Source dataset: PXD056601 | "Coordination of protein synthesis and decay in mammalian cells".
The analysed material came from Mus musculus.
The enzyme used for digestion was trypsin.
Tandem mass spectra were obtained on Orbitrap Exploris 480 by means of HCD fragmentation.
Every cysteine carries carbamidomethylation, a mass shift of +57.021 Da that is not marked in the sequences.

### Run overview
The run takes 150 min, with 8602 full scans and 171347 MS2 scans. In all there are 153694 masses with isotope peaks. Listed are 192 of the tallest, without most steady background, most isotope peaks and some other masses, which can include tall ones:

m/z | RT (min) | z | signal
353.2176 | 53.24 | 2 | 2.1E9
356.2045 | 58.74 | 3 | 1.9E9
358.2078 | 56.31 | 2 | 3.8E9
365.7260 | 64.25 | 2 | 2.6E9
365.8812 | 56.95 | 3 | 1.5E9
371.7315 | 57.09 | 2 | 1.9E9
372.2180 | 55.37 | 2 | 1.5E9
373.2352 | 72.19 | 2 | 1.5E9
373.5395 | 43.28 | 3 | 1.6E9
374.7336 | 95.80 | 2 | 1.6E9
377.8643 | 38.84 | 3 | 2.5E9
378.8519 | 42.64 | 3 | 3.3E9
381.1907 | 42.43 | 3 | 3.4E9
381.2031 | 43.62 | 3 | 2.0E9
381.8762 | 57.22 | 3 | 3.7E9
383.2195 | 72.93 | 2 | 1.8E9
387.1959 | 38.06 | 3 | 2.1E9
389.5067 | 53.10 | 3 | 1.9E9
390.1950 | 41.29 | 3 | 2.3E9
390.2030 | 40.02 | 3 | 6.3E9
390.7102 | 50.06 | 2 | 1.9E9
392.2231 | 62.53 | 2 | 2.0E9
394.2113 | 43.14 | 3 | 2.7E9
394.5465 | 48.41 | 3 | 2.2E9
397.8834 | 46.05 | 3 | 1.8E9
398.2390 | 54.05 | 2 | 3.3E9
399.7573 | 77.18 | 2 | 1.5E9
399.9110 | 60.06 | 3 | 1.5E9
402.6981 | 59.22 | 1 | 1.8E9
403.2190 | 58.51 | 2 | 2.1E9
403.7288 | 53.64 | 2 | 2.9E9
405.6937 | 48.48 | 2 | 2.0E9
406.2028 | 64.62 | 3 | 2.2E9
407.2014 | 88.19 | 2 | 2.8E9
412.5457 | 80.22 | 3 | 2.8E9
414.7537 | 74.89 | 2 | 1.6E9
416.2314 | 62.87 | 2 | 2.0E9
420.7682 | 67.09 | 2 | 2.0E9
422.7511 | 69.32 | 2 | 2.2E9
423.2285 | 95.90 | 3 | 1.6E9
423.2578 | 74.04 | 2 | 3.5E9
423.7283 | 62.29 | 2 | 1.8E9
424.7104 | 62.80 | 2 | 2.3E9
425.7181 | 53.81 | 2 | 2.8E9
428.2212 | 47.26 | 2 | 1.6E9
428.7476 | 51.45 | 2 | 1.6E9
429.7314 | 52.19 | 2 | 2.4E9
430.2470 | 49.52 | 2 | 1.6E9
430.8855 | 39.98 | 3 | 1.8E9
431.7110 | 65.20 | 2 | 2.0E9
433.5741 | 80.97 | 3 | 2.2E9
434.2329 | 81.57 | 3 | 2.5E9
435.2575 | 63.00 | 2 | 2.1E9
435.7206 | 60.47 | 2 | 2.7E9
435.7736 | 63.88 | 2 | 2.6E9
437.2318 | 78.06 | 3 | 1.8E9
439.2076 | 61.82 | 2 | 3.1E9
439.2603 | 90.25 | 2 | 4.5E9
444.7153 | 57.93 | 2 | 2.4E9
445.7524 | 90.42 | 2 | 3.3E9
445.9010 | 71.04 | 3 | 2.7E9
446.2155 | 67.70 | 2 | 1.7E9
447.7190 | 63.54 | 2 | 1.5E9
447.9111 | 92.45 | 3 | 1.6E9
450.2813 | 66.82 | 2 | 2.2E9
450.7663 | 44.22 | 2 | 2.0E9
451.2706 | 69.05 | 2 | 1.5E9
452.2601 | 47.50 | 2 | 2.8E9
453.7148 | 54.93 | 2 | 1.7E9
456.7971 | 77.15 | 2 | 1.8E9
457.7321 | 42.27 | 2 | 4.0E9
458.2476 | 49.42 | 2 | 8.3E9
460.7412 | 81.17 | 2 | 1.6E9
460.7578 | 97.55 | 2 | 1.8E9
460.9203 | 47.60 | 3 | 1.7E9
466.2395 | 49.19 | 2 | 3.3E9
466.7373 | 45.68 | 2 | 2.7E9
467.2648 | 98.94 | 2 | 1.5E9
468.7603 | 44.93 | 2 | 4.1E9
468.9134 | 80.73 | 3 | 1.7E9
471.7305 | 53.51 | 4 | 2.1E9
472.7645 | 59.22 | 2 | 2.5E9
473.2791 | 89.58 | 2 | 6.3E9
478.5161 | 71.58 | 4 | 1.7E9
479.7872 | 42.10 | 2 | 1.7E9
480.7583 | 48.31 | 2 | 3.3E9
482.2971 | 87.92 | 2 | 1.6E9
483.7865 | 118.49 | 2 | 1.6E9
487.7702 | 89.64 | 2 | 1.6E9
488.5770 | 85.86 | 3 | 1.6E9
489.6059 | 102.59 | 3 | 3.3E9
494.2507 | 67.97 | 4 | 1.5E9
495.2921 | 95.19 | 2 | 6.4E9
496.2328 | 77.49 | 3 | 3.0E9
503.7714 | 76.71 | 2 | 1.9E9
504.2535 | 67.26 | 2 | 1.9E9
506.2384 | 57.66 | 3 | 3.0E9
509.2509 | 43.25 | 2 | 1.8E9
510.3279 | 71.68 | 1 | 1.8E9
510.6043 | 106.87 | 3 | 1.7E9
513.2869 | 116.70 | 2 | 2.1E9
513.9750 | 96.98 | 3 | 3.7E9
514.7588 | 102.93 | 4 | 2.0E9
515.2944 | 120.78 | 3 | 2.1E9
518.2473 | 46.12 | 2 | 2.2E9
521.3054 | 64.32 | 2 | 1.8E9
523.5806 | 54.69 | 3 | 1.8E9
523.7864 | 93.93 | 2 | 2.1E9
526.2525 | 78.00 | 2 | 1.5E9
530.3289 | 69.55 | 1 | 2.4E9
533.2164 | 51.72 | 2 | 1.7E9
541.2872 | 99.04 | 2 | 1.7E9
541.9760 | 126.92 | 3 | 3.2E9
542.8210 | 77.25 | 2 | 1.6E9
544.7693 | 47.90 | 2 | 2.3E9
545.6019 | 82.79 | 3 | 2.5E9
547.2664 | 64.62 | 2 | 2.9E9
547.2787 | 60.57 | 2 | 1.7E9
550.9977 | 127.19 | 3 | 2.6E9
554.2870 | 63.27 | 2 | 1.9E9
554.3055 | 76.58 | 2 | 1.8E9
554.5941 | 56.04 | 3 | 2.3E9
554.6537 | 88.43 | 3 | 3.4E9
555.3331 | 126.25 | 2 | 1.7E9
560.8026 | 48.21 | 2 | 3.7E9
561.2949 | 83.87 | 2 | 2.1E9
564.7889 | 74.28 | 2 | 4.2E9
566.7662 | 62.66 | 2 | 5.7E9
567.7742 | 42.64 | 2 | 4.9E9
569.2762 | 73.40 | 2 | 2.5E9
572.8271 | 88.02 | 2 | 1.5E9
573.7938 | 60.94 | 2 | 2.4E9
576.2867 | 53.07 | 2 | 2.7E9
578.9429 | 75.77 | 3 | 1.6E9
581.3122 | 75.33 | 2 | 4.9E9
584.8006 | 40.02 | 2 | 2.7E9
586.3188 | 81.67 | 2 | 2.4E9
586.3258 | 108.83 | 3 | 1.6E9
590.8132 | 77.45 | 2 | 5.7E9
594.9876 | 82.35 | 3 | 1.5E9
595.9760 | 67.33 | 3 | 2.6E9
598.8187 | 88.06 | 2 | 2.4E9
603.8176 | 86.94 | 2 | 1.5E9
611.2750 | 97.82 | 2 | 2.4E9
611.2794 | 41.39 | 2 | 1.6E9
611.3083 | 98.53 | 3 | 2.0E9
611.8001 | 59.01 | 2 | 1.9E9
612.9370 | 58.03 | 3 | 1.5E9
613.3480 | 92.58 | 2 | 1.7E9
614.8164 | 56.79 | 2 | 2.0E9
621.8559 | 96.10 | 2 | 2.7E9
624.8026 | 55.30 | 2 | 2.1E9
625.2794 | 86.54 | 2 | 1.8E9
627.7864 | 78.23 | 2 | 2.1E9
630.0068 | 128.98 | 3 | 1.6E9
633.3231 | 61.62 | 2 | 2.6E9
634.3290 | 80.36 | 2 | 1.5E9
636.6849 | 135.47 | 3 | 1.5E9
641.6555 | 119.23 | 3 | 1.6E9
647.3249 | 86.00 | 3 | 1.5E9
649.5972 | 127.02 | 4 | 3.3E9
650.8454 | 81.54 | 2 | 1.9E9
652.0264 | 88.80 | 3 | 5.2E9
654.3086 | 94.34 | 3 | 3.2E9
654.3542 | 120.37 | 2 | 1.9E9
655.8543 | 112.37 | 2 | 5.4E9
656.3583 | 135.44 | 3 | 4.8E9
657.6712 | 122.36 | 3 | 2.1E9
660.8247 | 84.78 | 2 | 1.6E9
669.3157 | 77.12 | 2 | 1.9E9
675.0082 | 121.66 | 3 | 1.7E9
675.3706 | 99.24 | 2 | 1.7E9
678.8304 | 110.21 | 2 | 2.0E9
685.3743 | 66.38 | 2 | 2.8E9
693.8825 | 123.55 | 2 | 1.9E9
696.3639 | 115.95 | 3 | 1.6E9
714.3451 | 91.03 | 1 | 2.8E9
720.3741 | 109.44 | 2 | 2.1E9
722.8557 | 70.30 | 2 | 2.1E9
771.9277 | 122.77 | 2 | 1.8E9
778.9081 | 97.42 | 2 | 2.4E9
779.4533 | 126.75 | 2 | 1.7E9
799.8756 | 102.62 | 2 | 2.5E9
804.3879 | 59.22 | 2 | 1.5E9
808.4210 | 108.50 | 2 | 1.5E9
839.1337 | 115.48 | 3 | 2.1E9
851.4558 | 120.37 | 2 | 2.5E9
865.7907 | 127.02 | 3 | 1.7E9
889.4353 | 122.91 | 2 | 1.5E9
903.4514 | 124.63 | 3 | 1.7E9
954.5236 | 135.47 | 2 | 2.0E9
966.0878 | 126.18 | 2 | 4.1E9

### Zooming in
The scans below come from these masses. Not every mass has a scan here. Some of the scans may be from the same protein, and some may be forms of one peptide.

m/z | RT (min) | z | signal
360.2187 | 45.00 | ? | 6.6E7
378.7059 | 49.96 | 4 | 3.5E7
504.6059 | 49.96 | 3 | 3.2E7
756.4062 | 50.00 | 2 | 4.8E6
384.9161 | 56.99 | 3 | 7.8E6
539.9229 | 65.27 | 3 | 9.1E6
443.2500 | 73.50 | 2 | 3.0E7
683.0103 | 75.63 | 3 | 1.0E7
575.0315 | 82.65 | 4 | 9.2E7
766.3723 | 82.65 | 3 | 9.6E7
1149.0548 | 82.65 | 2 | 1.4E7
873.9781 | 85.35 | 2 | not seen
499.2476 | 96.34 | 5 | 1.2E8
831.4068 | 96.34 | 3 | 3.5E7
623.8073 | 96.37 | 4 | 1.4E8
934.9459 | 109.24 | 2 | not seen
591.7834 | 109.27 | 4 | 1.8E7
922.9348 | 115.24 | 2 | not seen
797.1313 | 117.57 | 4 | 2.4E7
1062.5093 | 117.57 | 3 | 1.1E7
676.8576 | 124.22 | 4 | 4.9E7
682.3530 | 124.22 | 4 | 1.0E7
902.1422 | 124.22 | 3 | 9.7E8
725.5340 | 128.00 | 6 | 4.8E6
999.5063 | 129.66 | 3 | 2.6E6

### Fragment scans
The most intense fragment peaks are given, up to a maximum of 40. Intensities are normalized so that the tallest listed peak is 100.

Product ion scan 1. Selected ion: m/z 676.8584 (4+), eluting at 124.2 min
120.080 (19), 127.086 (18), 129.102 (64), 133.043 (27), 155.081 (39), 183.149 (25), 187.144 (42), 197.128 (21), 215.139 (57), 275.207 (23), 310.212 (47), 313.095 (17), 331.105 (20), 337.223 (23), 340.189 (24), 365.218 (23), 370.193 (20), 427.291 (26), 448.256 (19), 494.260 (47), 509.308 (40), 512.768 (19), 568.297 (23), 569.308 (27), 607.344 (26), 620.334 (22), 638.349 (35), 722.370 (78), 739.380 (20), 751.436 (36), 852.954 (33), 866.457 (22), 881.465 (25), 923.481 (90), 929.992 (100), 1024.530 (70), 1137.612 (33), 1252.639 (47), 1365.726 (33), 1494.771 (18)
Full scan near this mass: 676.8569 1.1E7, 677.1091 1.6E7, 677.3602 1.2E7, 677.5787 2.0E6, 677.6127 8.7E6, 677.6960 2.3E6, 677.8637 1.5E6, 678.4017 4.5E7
Top candidate: LTLVCSTAPGPLELDLTGDLESFKK (high, 99%)
From: Rho GDP-dissociation inhibitor 1 (Arhgdia, Q99PT1)
Assignments:
* 929.992 = y17 2+
* 923.481 = y8
* 1024.530 = y9
* 129.102 = y1-H2O
* 215.139 = b2
* 310.212 = b3-H2O
* 1252.639 = y11
* 494.260 = internal PGPLE
* 187.144 = a2
* 509.308 = y4
* 155.081 = internal PG
* 751.436 = y6
* 638.349 = y5
* 852.954 = y15 2+
* 1365.726 = y12
* 1137.612 = y10
* 569.308 = y10 2+
* 133.043 = imm C(cam)
* 607.344 = internal PGPLEL
* 427.291 = b4
* 881.465 = y16 2+
* 340.189 = internal PLE
* 365.218 = internal PGPL
* 568.297 = internal PLELD
* 275.207 = y2
* 620.334 = y17 3+
* 866.457 = y7
* 197.128 = b2-H2O
* 739.380 = y13-NH3 2+
* 120.080 = imm F
* 512.768 = y9 2+
* 1494.771 = y13
* 127.086 = internal PG-CO

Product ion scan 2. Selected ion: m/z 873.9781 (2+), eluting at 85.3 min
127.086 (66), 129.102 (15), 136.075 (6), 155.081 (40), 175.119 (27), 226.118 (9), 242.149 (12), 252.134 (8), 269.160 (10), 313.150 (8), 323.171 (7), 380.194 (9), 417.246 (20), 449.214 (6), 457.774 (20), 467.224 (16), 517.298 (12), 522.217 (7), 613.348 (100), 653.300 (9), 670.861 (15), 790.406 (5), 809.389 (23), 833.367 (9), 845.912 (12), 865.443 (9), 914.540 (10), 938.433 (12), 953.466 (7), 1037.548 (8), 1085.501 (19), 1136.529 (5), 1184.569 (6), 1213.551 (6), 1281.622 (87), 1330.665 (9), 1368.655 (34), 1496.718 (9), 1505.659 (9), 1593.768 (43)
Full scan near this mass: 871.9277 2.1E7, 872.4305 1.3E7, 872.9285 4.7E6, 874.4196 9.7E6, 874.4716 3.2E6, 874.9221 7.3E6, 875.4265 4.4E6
Top candidate: KGSLLIDSSTIDPSVSK (low, 60%) or MLPKTM[Oxidation]NRLTQLER (very low, 5%)
The fragments do not clearly separate these candidates.
From: 3-hydroxyisobutyrate dehydrogenase, mitochondrial (Hibadh, Q99L13), if the peptide is right
Assignments (first sequence):
* 129.102 = y1-H2O
* 517.298 = y5
Probable second peptide in the scan: GPPQSPVFEGVYNNSR (2+), giving b2 155.081, y1 175.119, b3 252.134, b4 380.194, b5 467.224, y5 653.300, y7 809.389, y8 938.433, y9 1085.501, y10 1184.569, y11 1281.622, y12 1368.655, y13 1496.718, y14 1593.768

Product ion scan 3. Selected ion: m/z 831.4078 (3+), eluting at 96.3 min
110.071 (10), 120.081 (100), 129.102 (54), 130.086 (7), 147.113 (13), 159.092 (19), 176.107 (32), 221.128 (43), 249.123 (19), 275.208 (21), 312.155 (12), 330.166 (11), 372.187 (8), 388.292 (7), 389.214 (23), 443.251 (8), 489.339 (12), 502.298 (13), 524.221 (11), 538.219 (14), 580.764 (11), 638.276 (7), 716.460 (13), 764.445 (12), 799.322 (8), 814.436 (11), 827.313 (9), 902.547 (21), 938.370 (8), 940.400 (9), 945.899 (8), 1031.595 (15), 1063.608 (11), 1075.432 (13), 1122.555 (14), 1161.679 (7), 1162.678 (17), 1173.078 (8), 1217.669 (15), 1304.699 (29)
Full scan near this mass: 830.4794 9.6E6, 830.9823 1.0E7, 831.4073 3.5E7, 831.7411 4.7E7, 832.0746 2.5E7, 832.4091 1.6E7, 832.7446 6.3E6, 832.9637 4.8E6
Top candidate: FTDDDKTDHLSWEWNLTIKK (high, 99%)
From: Rho GDP-dissociation inhibitor 1 (Arhgdia, Q99PT1)
Assignments:
* 120.081 = imm F
* 129.102 = y1-H2O
* 221.128 = a2
* 1304.699 = y10
* 902.547 = y7
* 275.208 = y2
* 249.123 = b2
* 159.092 = imm W
* 1031.595 = y8
* 1217.669 = y9
* 538.219 = b9 2+
* 1122.555 = y18 2+
* 1075.432 = b9
* 716.460 = y6
* 147.113 = y1
* 489.339 = y4
* 110.071 = imm H
* 938.370 = b8
* 945.899 = b15 2+
* 1173.078 = y19 2+
* 388.292 = y3
* 130.086 = y1-NH3
* 638.276 = b11 2+

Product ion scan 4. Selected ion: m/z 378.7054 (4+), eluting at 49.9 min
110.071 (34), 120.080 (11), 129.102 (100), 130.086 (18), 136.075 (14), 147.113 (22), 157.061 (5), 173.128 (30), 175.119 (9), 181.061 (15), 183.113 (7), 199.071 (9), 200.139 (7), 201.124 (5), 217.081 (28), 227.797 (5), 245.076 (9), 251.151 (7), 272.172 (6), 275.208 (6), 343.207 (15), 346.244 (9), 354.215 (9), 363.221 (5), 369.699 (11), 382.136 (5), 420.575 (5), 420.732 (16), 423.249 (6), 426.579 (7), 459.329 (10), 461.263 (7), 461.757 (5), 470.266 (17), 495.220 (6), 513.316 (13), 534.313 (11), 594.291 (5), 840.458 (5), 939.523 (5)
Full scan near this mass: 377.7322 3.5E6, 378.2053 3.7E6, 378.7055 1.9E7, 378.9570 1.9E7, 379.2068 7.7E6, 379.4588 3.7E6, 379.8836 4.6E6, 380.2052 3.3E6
Top candidate: DESLKVDEHLAKK (high, 99%)
From: Annexin A3 (Anxa3, O35639)
Assignments:
* 129.102 = y1-H2O
* 110.071 = imm H
* 173.128 = internal SL-CO
* 217.081 = a2
* 147.113 = y1
* 130.086 = y1-NH3
* 470.266 = y8 2+
* 420.732 = y7 2+
* 534.313 = y9 2+
* 459.329 = y4
* 346.244 = y3
* 354.215 = y6-H2O 2+
* 245.076 = b2
* 183.113 = internal SL-H2O
* 461.263 = y8-H2O 2+
* 251.151 = internal HL
* 200.139 = internal AK
* 275.208 = y2
* 495.220 = internal DEHL
* 423.249 = y11 3+
* 840.458 = y7
* 382.136 = internal DEH
* 363.221 = y6 2+
* 939.523 = y8
* 461.757 = y8-NH3 2+
* 201.124 = internal SL

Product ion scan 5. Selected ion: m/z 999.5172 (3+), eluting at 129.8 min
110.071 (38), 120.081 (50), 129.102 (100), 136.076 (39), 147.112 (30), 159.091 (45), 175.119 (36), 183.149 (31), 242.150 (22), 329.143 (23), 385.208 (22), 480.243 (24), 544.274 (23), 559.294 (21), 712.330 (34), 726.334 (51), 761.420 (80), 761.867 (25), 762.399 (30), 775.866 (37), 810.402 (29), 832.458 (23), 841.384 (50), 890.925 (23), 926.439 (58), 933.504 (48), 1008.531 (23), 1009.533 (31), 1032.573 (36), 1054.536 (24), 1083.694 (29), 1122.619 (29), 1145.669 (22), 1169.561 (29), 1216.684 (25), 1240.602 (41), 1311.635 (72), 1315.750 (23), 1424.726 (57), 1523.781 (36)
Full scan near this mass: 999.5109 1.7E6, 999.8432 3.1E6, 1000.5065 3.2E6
Top candidate: DDLKGDLSGHFEHVMVALVTAPALFDAK (fairly high, 90%)
From: Annexin A3 (Anxa3, O35639)
Assignments:
* 129.102 = y1-H2O
* 761.420 = y7
* 926.439 = b17 2+
* 726.334 = b13 2+
* 841.384 = b15 2+
* 120.081 = imm F
* 933.504 = y9
* 110.071 = imm H
* 775.866 = b14 2+
* 1032.573 = y10
* 147.112 = y1
* 1216.684 = y12
* 480.243 = y4
* 544.274 = internal PALFD
* 1315.750 = y13
* 890.925 = b16 2+
* 832.458 = y8
* 1145.669 = y11

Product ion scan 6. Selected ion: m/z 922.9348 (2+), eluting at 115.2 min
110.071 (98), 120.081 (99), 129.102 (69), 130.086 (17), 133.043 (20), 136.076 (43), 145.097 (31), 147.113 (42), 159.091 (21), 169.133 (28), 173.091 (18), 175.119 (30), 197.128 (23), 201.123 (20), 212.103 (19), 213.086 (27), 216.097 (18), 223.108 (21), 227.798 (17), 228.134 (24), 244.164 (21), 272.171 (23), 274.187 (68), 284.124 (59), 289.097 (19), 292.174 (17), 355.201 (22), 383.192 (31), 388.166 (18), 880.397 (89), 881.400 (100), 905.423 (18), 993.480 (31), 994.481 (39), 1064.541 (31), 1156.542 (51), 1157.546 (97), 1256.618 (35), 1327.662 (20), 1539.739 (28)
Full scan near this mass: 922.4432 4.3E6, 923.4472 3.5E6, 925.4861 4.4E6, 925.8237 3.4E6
Top candidate: SYSESQVGPFSMGLDLK (low, 60%)
From: NEDD4-binding protein 2-like 2 (N4bp2, F8VQG7), if the peptide is right
Assignments:
* 120.081 = imm F
* 129.102 = y1-H2O
* 136.076 = imm Y
* 147.113 = y1
* 1064.541 = y10
* 223.108 = a2
* 130.086 = y1-NH3

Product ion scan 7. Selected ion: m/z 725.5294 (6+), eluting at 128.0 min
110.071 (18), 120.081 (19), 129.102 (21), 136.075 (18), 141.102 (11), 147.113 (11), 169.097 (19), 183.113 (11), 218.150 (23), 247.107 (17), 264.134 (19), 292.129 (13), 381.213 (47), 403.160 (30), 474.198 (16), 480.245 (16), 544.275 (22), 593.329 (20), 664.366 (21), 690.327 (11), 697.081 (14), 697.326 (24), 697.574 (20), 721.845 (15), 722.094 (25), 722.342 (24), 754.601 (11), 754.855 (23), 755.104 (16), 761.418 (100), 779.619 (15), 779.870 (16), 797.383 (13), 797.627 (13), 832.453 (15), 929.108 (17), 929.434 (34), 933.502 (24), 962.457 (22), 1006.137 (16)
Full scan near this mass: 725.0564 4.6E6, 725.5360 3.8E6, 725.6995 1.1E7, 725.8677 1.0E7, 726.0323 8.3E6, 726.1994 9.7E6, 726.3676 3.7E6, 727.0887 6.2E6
Against scan 5, the neutral mass is about 1351.60 Da heavier. The peaks in common include that scan's y1, y4, y7, y8 and y9.
Top candidate: QYQAAYEQELKDDLKGDLSGHFEHVMVALVTAPALFDAK (fairly high, 90%)
From: Annexin A3 (Anxa3, O35639)
Assignments:
* 761.418 = y7
* 381.213 = y7 2+
* 403.160 = b3-NH3
* 933.502 = y9
* 218.150 = y2
* 544.275 = internal PALFD
* 129.102 = y1-H2O
* 664.366 = y6
* 593.329 = y5
* 120.081 = imm F
* 264.134 = a2
* 169.097 = internal AP
* 136.075 = imm Y
* 110.071 = imm H
* 474.198 = b4-NH3
* 480.245 = y4
* 832.453 = y8
* 292.129 = b2
* 797.383 = b21 3+
* 147.113 = y1
* 141.102 = internal AP-CO

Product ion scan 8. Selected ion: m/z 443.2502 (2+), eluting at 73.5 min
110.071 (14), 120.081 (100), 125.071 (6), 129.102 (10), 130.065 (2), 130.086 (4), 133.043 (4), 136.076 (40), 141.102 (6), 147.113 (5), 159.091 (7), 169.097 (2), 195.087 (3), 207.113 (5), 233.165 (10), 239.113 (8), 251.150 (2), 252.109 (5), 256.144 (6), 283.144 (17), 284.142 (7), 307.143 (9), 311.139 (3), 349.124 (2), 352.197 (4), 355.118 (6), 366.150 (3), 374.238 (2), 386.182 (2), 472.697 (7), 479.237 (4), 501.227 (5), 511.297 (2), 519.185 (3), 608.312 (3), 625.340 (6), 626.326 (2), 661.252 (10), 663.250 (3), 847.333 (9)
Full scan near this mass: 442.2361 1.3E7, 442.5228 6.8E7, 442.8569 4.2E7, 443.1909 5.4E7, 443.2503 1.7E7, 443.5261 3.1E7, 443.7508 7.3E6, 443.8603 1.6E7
Top candidate: HINIFNK (medium, 80%)
From: Sentrin-specific protease 7 (Senp7, Q8BUH8), if the peptide is right
Assignments:
* 120.081 = imm F
* 110.071 = imm H
* 129.102 = y1-H2O
* 625.340 = b5
* 147.113 = y1
* 130.086 = y1-NH3
* 608.312 = b5-NH3
* 251.150 = b2

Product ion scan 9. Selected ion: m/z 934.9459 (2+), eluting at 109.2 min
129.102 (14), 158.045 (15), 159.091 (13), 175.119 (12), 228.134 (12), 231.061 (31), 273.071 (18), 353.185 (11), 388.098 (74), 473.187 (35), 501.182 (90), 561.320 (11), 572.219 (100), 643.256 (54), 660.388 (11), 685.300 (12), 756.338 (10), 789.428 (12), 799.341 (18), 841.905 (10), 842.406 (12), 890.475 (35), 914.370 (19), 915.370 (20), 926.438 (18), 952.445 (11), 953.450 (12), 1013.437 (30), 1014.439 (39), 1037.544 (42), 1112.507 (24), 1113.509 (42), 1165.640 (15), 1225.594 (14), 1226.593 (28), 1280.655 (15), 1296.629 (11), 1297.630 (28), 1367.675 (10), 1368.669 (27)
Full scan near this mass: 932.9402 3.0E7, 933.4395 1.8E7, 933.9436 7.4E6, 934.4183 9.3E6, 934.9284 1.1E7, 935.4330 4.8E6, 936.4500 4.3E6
Top candidate: WGTDEDKFTEVLCLR (high, 99%)
From: Annexin A3 (Anxa3, O35639)
Assignments:
* 1037.544 = y8
* 890.475 = y7
* 926.438 = precursor-NH3 2+
* 1165.640 = y9
* 1280.655 = y10
* 159.091 = imm W
* 789.428 = y6
* 175.119 = y1
* 842.406 = y14 2+ isotope
* 561.320 = y4
* 660.388 = y5
* 841.905 = y14 2+

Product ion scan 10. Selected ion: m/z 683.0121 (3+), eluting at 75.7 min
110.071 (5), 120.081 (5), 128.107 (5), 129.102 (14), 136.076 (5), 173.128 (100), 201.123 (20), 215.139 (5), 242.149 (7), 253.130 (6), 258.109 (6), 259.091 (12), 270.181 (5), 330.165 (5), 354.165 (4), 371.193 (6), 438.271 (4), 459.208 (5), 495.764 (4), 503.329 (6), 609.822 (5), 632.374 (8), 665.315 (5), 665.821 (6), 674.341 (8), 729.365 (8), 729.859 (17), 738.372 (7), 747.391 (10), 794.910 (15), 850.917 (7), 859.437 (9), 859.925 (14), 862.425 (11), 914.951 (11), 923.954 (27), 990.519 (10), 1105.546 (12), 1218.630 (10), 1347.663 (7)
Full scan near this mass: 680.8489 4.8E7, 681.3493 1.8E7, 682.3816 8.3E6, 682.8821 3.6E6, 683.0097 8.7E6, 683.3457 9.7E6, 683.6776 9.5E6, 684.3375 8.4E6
Top candidate: SIQ[Deamidated]EIQELDKDDESLRK (high, 98%)
From: Rho GDP-dissociation inhibitor 1 (Arhgdia, Q99PT1)
Assignments:
* 173.128 = a2
* 923.954 = y15 2+
* 201.123 = b2
* 729.859 = y12-NH3 2+
* 794.910 = y13 2+
* 129.102 = y1-H2O
* 1105.546 = y9
* 259.091 = internal Q[Deamidated]E
* 862.425 = y7
* 914.951 = y15-H2O 2+
* 747.391 = y6
* 990.519 = y8
* 1218.630 = y10
* 859.437 = y14 2+
* 674.341 = y11 2+
* 729.365 = y12-H2O 2+
* 632.374 = y5
* 738.372 = y12 2+
* 1347.663 = y11
* 850.917 = y14-NH3 2+
* 242.149 = internal IQ
* 503.329 = y4
* 371.193 = internal EIQ
* 258.109 = internal QE
* 665.821 = y11-NH3 2+
* 609.822 = y10 2+
* 330.165 = b3
* 459.208 = b4
* 495.764 = y8 2+

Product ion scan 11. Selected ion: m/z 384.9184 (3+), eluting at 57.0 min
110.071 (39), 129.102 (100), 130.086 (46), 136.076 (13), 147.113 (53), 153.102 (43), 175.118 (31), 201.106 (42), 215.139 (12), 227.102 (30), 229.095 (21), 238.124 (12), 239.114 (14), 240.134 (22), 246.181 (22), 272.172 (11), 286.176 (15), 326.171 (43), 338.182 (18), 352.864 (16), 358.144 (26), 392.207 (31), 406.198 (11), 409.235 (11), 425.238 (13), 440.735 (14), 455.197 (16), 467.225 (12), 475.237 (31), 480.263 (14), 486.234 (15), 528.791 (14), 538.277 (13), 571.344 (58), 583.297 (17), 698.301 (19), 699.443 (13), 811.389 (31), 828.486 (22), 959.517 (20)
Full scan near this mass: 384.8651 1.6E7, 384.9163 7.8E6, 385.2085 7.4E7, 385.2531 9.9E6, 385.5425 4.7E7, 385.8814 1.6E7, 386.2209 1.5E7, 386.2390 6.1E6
Top candidate: no reliable match

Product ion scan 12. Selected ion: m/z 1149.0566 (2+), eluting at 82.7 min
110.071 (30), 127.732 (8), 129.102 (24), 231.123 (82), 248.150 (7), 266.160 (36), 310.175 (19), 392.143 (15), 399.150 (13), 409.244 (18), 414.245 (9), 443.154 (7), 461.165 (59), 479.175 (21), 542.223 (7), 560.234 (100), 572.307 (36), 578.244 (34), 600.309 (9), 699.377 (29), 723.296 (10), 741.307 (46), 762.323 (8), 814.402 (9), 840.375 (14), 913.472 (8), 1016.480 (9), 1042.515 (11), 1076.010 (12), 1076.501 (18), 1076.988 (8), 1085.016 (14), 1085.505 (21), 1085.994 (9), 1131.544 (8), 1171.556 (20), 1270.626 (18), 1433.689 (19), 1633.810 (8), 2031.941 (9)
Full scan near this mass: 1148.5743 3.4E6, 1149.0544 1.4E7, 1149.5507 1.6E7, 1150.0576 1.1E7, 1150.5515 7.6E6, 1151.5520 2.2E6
Top candidate: KHPDADSLYVEEVDVGEAAPR (high, 99%)
From: Aminoacyl tRNA synthase complex-interacting multifunctional protein 1 (Aimp1, P31230)
Assignments:
* 266.160 = b2
* 110.071 = imm H
* 699.377 = y7
* 1171.556 = y11
* 1433.689 = y13
* 1270.626 = y12
* 1076.501 = y20-NH3 2+
* 1085.016 = y20 2+
* 399.150 = internal PDAD
* 1076.010 = y20-H2O 2+
* 1042.515 = y10
* 414.245 = y4
* 600.309 = y6
* 814.402 = y8
* 1016.480 = y19 2+
* 2031.941 = y19
* 913.472 = y9
* 1633.810 = y15
* 248.150 = b2-H2O

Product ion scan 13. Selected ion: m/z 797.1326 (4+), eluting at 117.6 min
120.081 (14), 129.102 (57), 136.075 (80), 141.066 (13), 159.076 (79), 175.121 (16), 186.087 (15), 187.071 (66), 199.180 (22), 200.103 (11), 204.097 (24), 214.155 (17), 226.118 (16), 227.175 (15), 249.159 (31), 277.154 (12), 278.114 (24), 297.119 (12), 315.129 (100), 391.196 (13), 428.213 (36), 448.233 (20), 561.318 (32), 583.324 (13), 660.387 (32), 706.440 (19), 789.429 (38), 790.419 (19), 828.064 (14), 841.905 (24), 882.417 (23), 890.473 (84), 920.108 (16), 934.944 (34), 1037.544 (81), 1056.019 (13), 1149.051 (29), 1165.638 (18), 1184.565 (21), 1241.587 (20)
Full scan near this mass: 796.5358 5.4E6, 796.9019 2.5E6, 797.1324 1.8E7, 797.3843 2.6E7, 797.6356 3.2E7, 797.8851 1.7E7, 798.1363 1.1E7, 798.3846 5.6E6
Relative to scan 9, this peptide measures about 1316.62 Da heavier. The peaks in common include scan 9's y1, y4, y5, y6, y7, y8, y9 and y14 2+.
Top candidate: DAQILYNAGENKWGTDEDKFTEVLCLR (high, 99%)
From: Annexin A3 (Anxa3, O35639)
Assignments:
* 315.129 = b3
* 890.473 = y7
* 1037.544 = y8
* 136.075 = imm Y
* 159.076 = a2
* 187.071 = b2
* 789.429 = y6
* 428.213 = b4
* 934.944 = y15 2+
* 660.387 = y5
* 561.318 = y4
* 249.159 = internal LY-CO
* 1149.051 = y19 2+
* 841.905 = y14 2+
* 278.114 = internal YN
* 882.417 = y22 3+
* 199.180 = internal IL-CO
* 1184.565 = y20 2+
* 1241.587 = y21 2+
* 448.233 = y3
* 1165.638 = y9
* 920.108 = y23 3+
* 175.121 = y1
* 227.175 = internal IL
* 186.087 = internal NA
* 120.081 = imm F
* 828.064 = y21 3+
* 391.196 = internal LYN
* 583.324 = y9 2+
* 1056.019 = y17 2+
* 277.154 = internal LY
* 297.119 = b3-H2O
* 200.103 = internal AQ

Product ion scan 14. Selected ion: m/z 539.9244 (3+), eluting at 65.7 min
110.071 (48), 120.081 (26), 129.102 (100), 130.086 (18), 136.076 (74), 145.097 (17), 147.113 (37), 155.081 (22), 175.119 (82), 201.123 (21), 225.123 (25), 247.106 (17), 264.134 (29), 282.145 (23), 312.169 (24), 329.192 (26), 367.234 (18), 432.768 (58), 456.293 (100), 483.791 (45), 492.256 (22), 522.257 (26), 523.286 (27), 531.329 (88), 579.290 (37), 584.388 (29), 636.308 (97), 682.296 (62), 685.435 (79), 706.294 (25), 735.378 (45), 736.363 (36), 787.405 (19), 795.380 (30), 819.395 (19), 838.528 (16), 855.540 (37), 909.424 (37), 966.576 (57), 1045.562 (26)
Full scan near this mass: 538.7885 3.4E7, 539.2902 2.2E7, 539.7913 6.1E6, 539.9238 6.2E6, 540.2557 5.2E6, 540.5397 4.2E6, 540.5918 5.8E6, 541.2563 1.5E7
Top candidate: IDKTDYM[Oxidation]VGSYGPR (high, 99%)
From: Rho GDP-dissociation inhibitor 1 (Arhgdia, Q99PT1)
Assignments:
* 636.308 = y6
* 175.119 = y1
* 136.076 = imm Y
* 735.378 = y7
* 579.290 = y5
* 329.192 = y3
* 312.169 = y3-NH3
* 492.256 = y4
* 201.123 = a2

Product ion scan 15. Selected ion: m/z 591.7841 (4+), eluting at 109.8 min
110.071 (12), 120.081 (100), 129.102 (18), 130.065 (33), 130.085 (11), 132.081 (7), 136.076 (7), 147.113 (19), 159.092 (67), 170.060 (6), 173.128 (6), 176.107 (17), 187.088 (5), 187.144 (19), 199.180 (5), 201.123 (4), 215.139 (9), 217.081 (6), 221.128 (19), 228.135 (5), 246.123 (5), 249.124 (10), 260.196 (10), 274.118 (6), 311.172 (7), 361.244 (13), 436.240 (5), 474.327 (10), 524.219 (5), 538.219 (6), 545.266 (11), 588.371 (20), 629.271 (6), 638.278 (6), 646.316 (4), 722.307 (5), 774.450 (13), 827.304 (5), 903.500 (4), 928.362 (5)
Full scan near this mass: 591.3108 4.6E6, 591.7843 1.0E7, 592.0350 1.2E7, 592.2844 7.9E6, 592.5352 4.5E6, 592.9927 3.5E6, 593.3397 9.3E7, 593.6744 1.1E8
Relative to scan 3, this peptide measures about 128.09 Da lighter. The peaks in common include scan 3's b2, b9 2+, b11 2+ and y1. Shifted by that mass: that scan's y3 to 260.196 (y2 here), y4 to 361.244 (y3 here), y6 to 588.371 (y5 here), y7 to 774.450 (y6 here), y8 to 903.500 (y7 here).
Top candidate: FTDDDKTDHLSWEWNLTIK (high, 99%)
From: Rho GDP-dissociation inhibitor 1 (Arhgdia, Q99PT1)
Assignments:
* 120.081 = imm F
* 159.092 = imm W
* 588.371 = y5
* 147.113 = y1
* 221.128 = a2
* 187.144 = internal LT-CO
* 129.102 = y1-H2O
* 361.244 = y3
* 774.450 = y6
* 110.071 = imm H
* 130.085 = y1-NH3
* 474.327 = y4
* 260.196 = y2
* 249.124 = b2
* 215.139 = internal LT
* 638.278 = b11 2+
* 538.219 = b9 2+
* 629.271 = b11-H2O 2+
* 217.081 = internal TD
* 173.128 = internal LS-CO
* 274.118 = internal SW
* 228.135 = internal NL
* 246.123 = internal SW-CO
* 201.123 = internal LS
* 903.500 = y7

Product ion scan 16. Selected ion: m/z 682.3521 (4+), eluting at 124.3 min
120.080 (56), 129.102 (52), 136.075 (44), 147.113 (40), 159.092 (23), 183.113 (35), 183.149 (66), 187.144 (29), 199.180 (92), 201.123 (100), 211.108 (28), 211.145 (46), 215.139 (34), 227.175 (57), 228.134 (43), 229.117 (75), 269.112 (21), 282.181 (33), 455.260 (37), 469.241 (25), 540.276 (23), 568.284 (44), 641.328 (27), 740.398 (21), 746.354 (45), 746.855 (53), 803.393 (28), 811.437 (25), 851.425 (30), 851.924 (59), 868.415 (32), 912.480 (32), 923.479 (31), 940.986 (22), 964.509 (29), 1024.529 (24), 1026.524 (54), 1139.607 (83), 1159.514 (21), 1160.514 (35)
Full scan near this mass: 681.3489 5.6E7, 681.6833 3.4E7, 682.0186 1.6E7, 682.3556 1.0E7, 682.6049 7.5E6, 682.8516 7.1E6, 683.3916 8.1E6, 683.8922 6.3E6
Top candidate: LTLVCSTAPGPLELDLTGDLESFKK, carrying a sodium ion in place of a proton (+21.982 Da) at an undetermined site (low, 40%)
From: Rho GDP-dissociation inhibitor 1 (Arhgdia, Q99PT1), if the peptide is right
Assignments:
* 120.080 = imm F
* 129.102 = y1-H2O
* 147.113 = y1
* 215.139 = b2
* 923.479 = y8
* 187.144 = a2
* 1024.529 = y9
* 940.986 = y17 2+

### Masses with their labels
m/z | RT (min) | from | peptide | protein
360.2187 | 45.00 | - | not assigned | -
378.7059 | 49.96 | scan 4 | DESLKVDEHLAKK | Anxa3
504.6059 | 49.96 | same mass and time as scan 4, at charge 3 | DESLKVDEHLAKK | Anxa3
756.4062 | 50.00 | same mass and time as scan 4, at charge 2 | DESLKVDEHLAKK | Anxa3
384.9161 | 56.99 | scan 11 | not assigned | -
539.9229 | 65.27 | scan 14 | IDKTDYM[Oxidation]VGSYGPR | Arhgdia
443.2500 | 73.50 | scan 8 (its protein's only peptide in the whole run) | HINIFNK (uncertain) | Senp7, if the peptide is right (rests on one peptide)
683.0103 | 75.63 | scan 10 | SIQ[Deamidated]EIQELDKDDESLRK | Arhgdia
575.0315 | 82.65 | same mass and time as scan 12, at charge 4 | KHPDADSLYVEEVDVGEAAPR | Aimp1
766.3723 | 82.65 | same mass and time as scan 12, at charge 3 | KHPDADSLYVEEVDVGEAAPR | Aimp1
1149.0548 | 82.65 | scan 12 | KHPDADSLYVEEVDVGEAAPR | Aimp1
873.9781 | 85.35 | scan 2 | KGSLLIDSSTIDPSVSK (uncertain) | Hibadh, if the peptide is right
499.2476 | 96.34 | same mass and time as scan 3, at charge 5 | FTDDDKTDHLSWEWNLTIKK | Arhgdia
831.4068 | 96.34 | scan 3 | FTDDDKTDHLSWEWNLTIKK | Arhgdia
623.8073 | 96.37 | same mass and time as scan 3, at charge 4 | FTDDDKTDHLSWEWNLTIKK | Arhgdia
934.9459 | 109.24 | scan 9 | WGTDEDKFTEVLCLR | Anxa3
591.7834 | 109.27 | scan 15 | FTDDDKTDHLSWEWNLTIK | Arhgdia
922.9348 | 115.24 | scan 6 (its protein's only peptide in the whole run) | SYSESQVGPFSMGLDLK (uncertain) | N4bp2, if the peptide is right (rests on one peptide)
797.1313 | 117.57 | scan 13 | DAQILYNAGENKWGTDEDKFTEVLCLR | Anxa3
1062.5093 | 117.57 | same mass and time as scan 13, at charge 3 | DAQILYNAGENKWGTDEDKFTEVLCLR | Anxa3
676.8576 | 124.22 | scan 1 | LTLVCSTAPGPLELDLTGDLESFKK | Arhgdia
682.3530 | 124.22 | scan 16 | LTLVCSTAPGPLELDLTGDLESFKK + a sodium ion in place of a proton (+21.982 Da) (site open) (only a guess) | Arhgdia, if the peptide is right
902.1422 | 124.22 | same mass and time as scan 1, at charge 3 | LTLVCSTAPGPLELDLTGDLESFKK | Arhgdia
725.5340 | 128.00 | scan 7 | QYQAAYEQELKDDLKGDLSGHFEHVMVALVTAPALFDAK | Anxa3
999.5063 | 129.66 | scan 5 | DDLKGDLSGHFEHVMVALVTAPALFDAK | Anxa3

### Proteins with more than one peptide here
- Scans 1, 3, 10, 14 and 15: 5 peptides of Rho GDP-dissociation inhibitor 1 (Arhgdia, Q99PT1). These scans cover residues 34-50, 75-99, 139-152 and 181-200 of its 204 residues. Scan 16 may belong here too.
- Scans 4, 5, 7, 9 and 13: 5 peptides of Annexin A3 (Anxa3, O35639). These scans cover residues 59-97 and 165-204 of its 323 residues.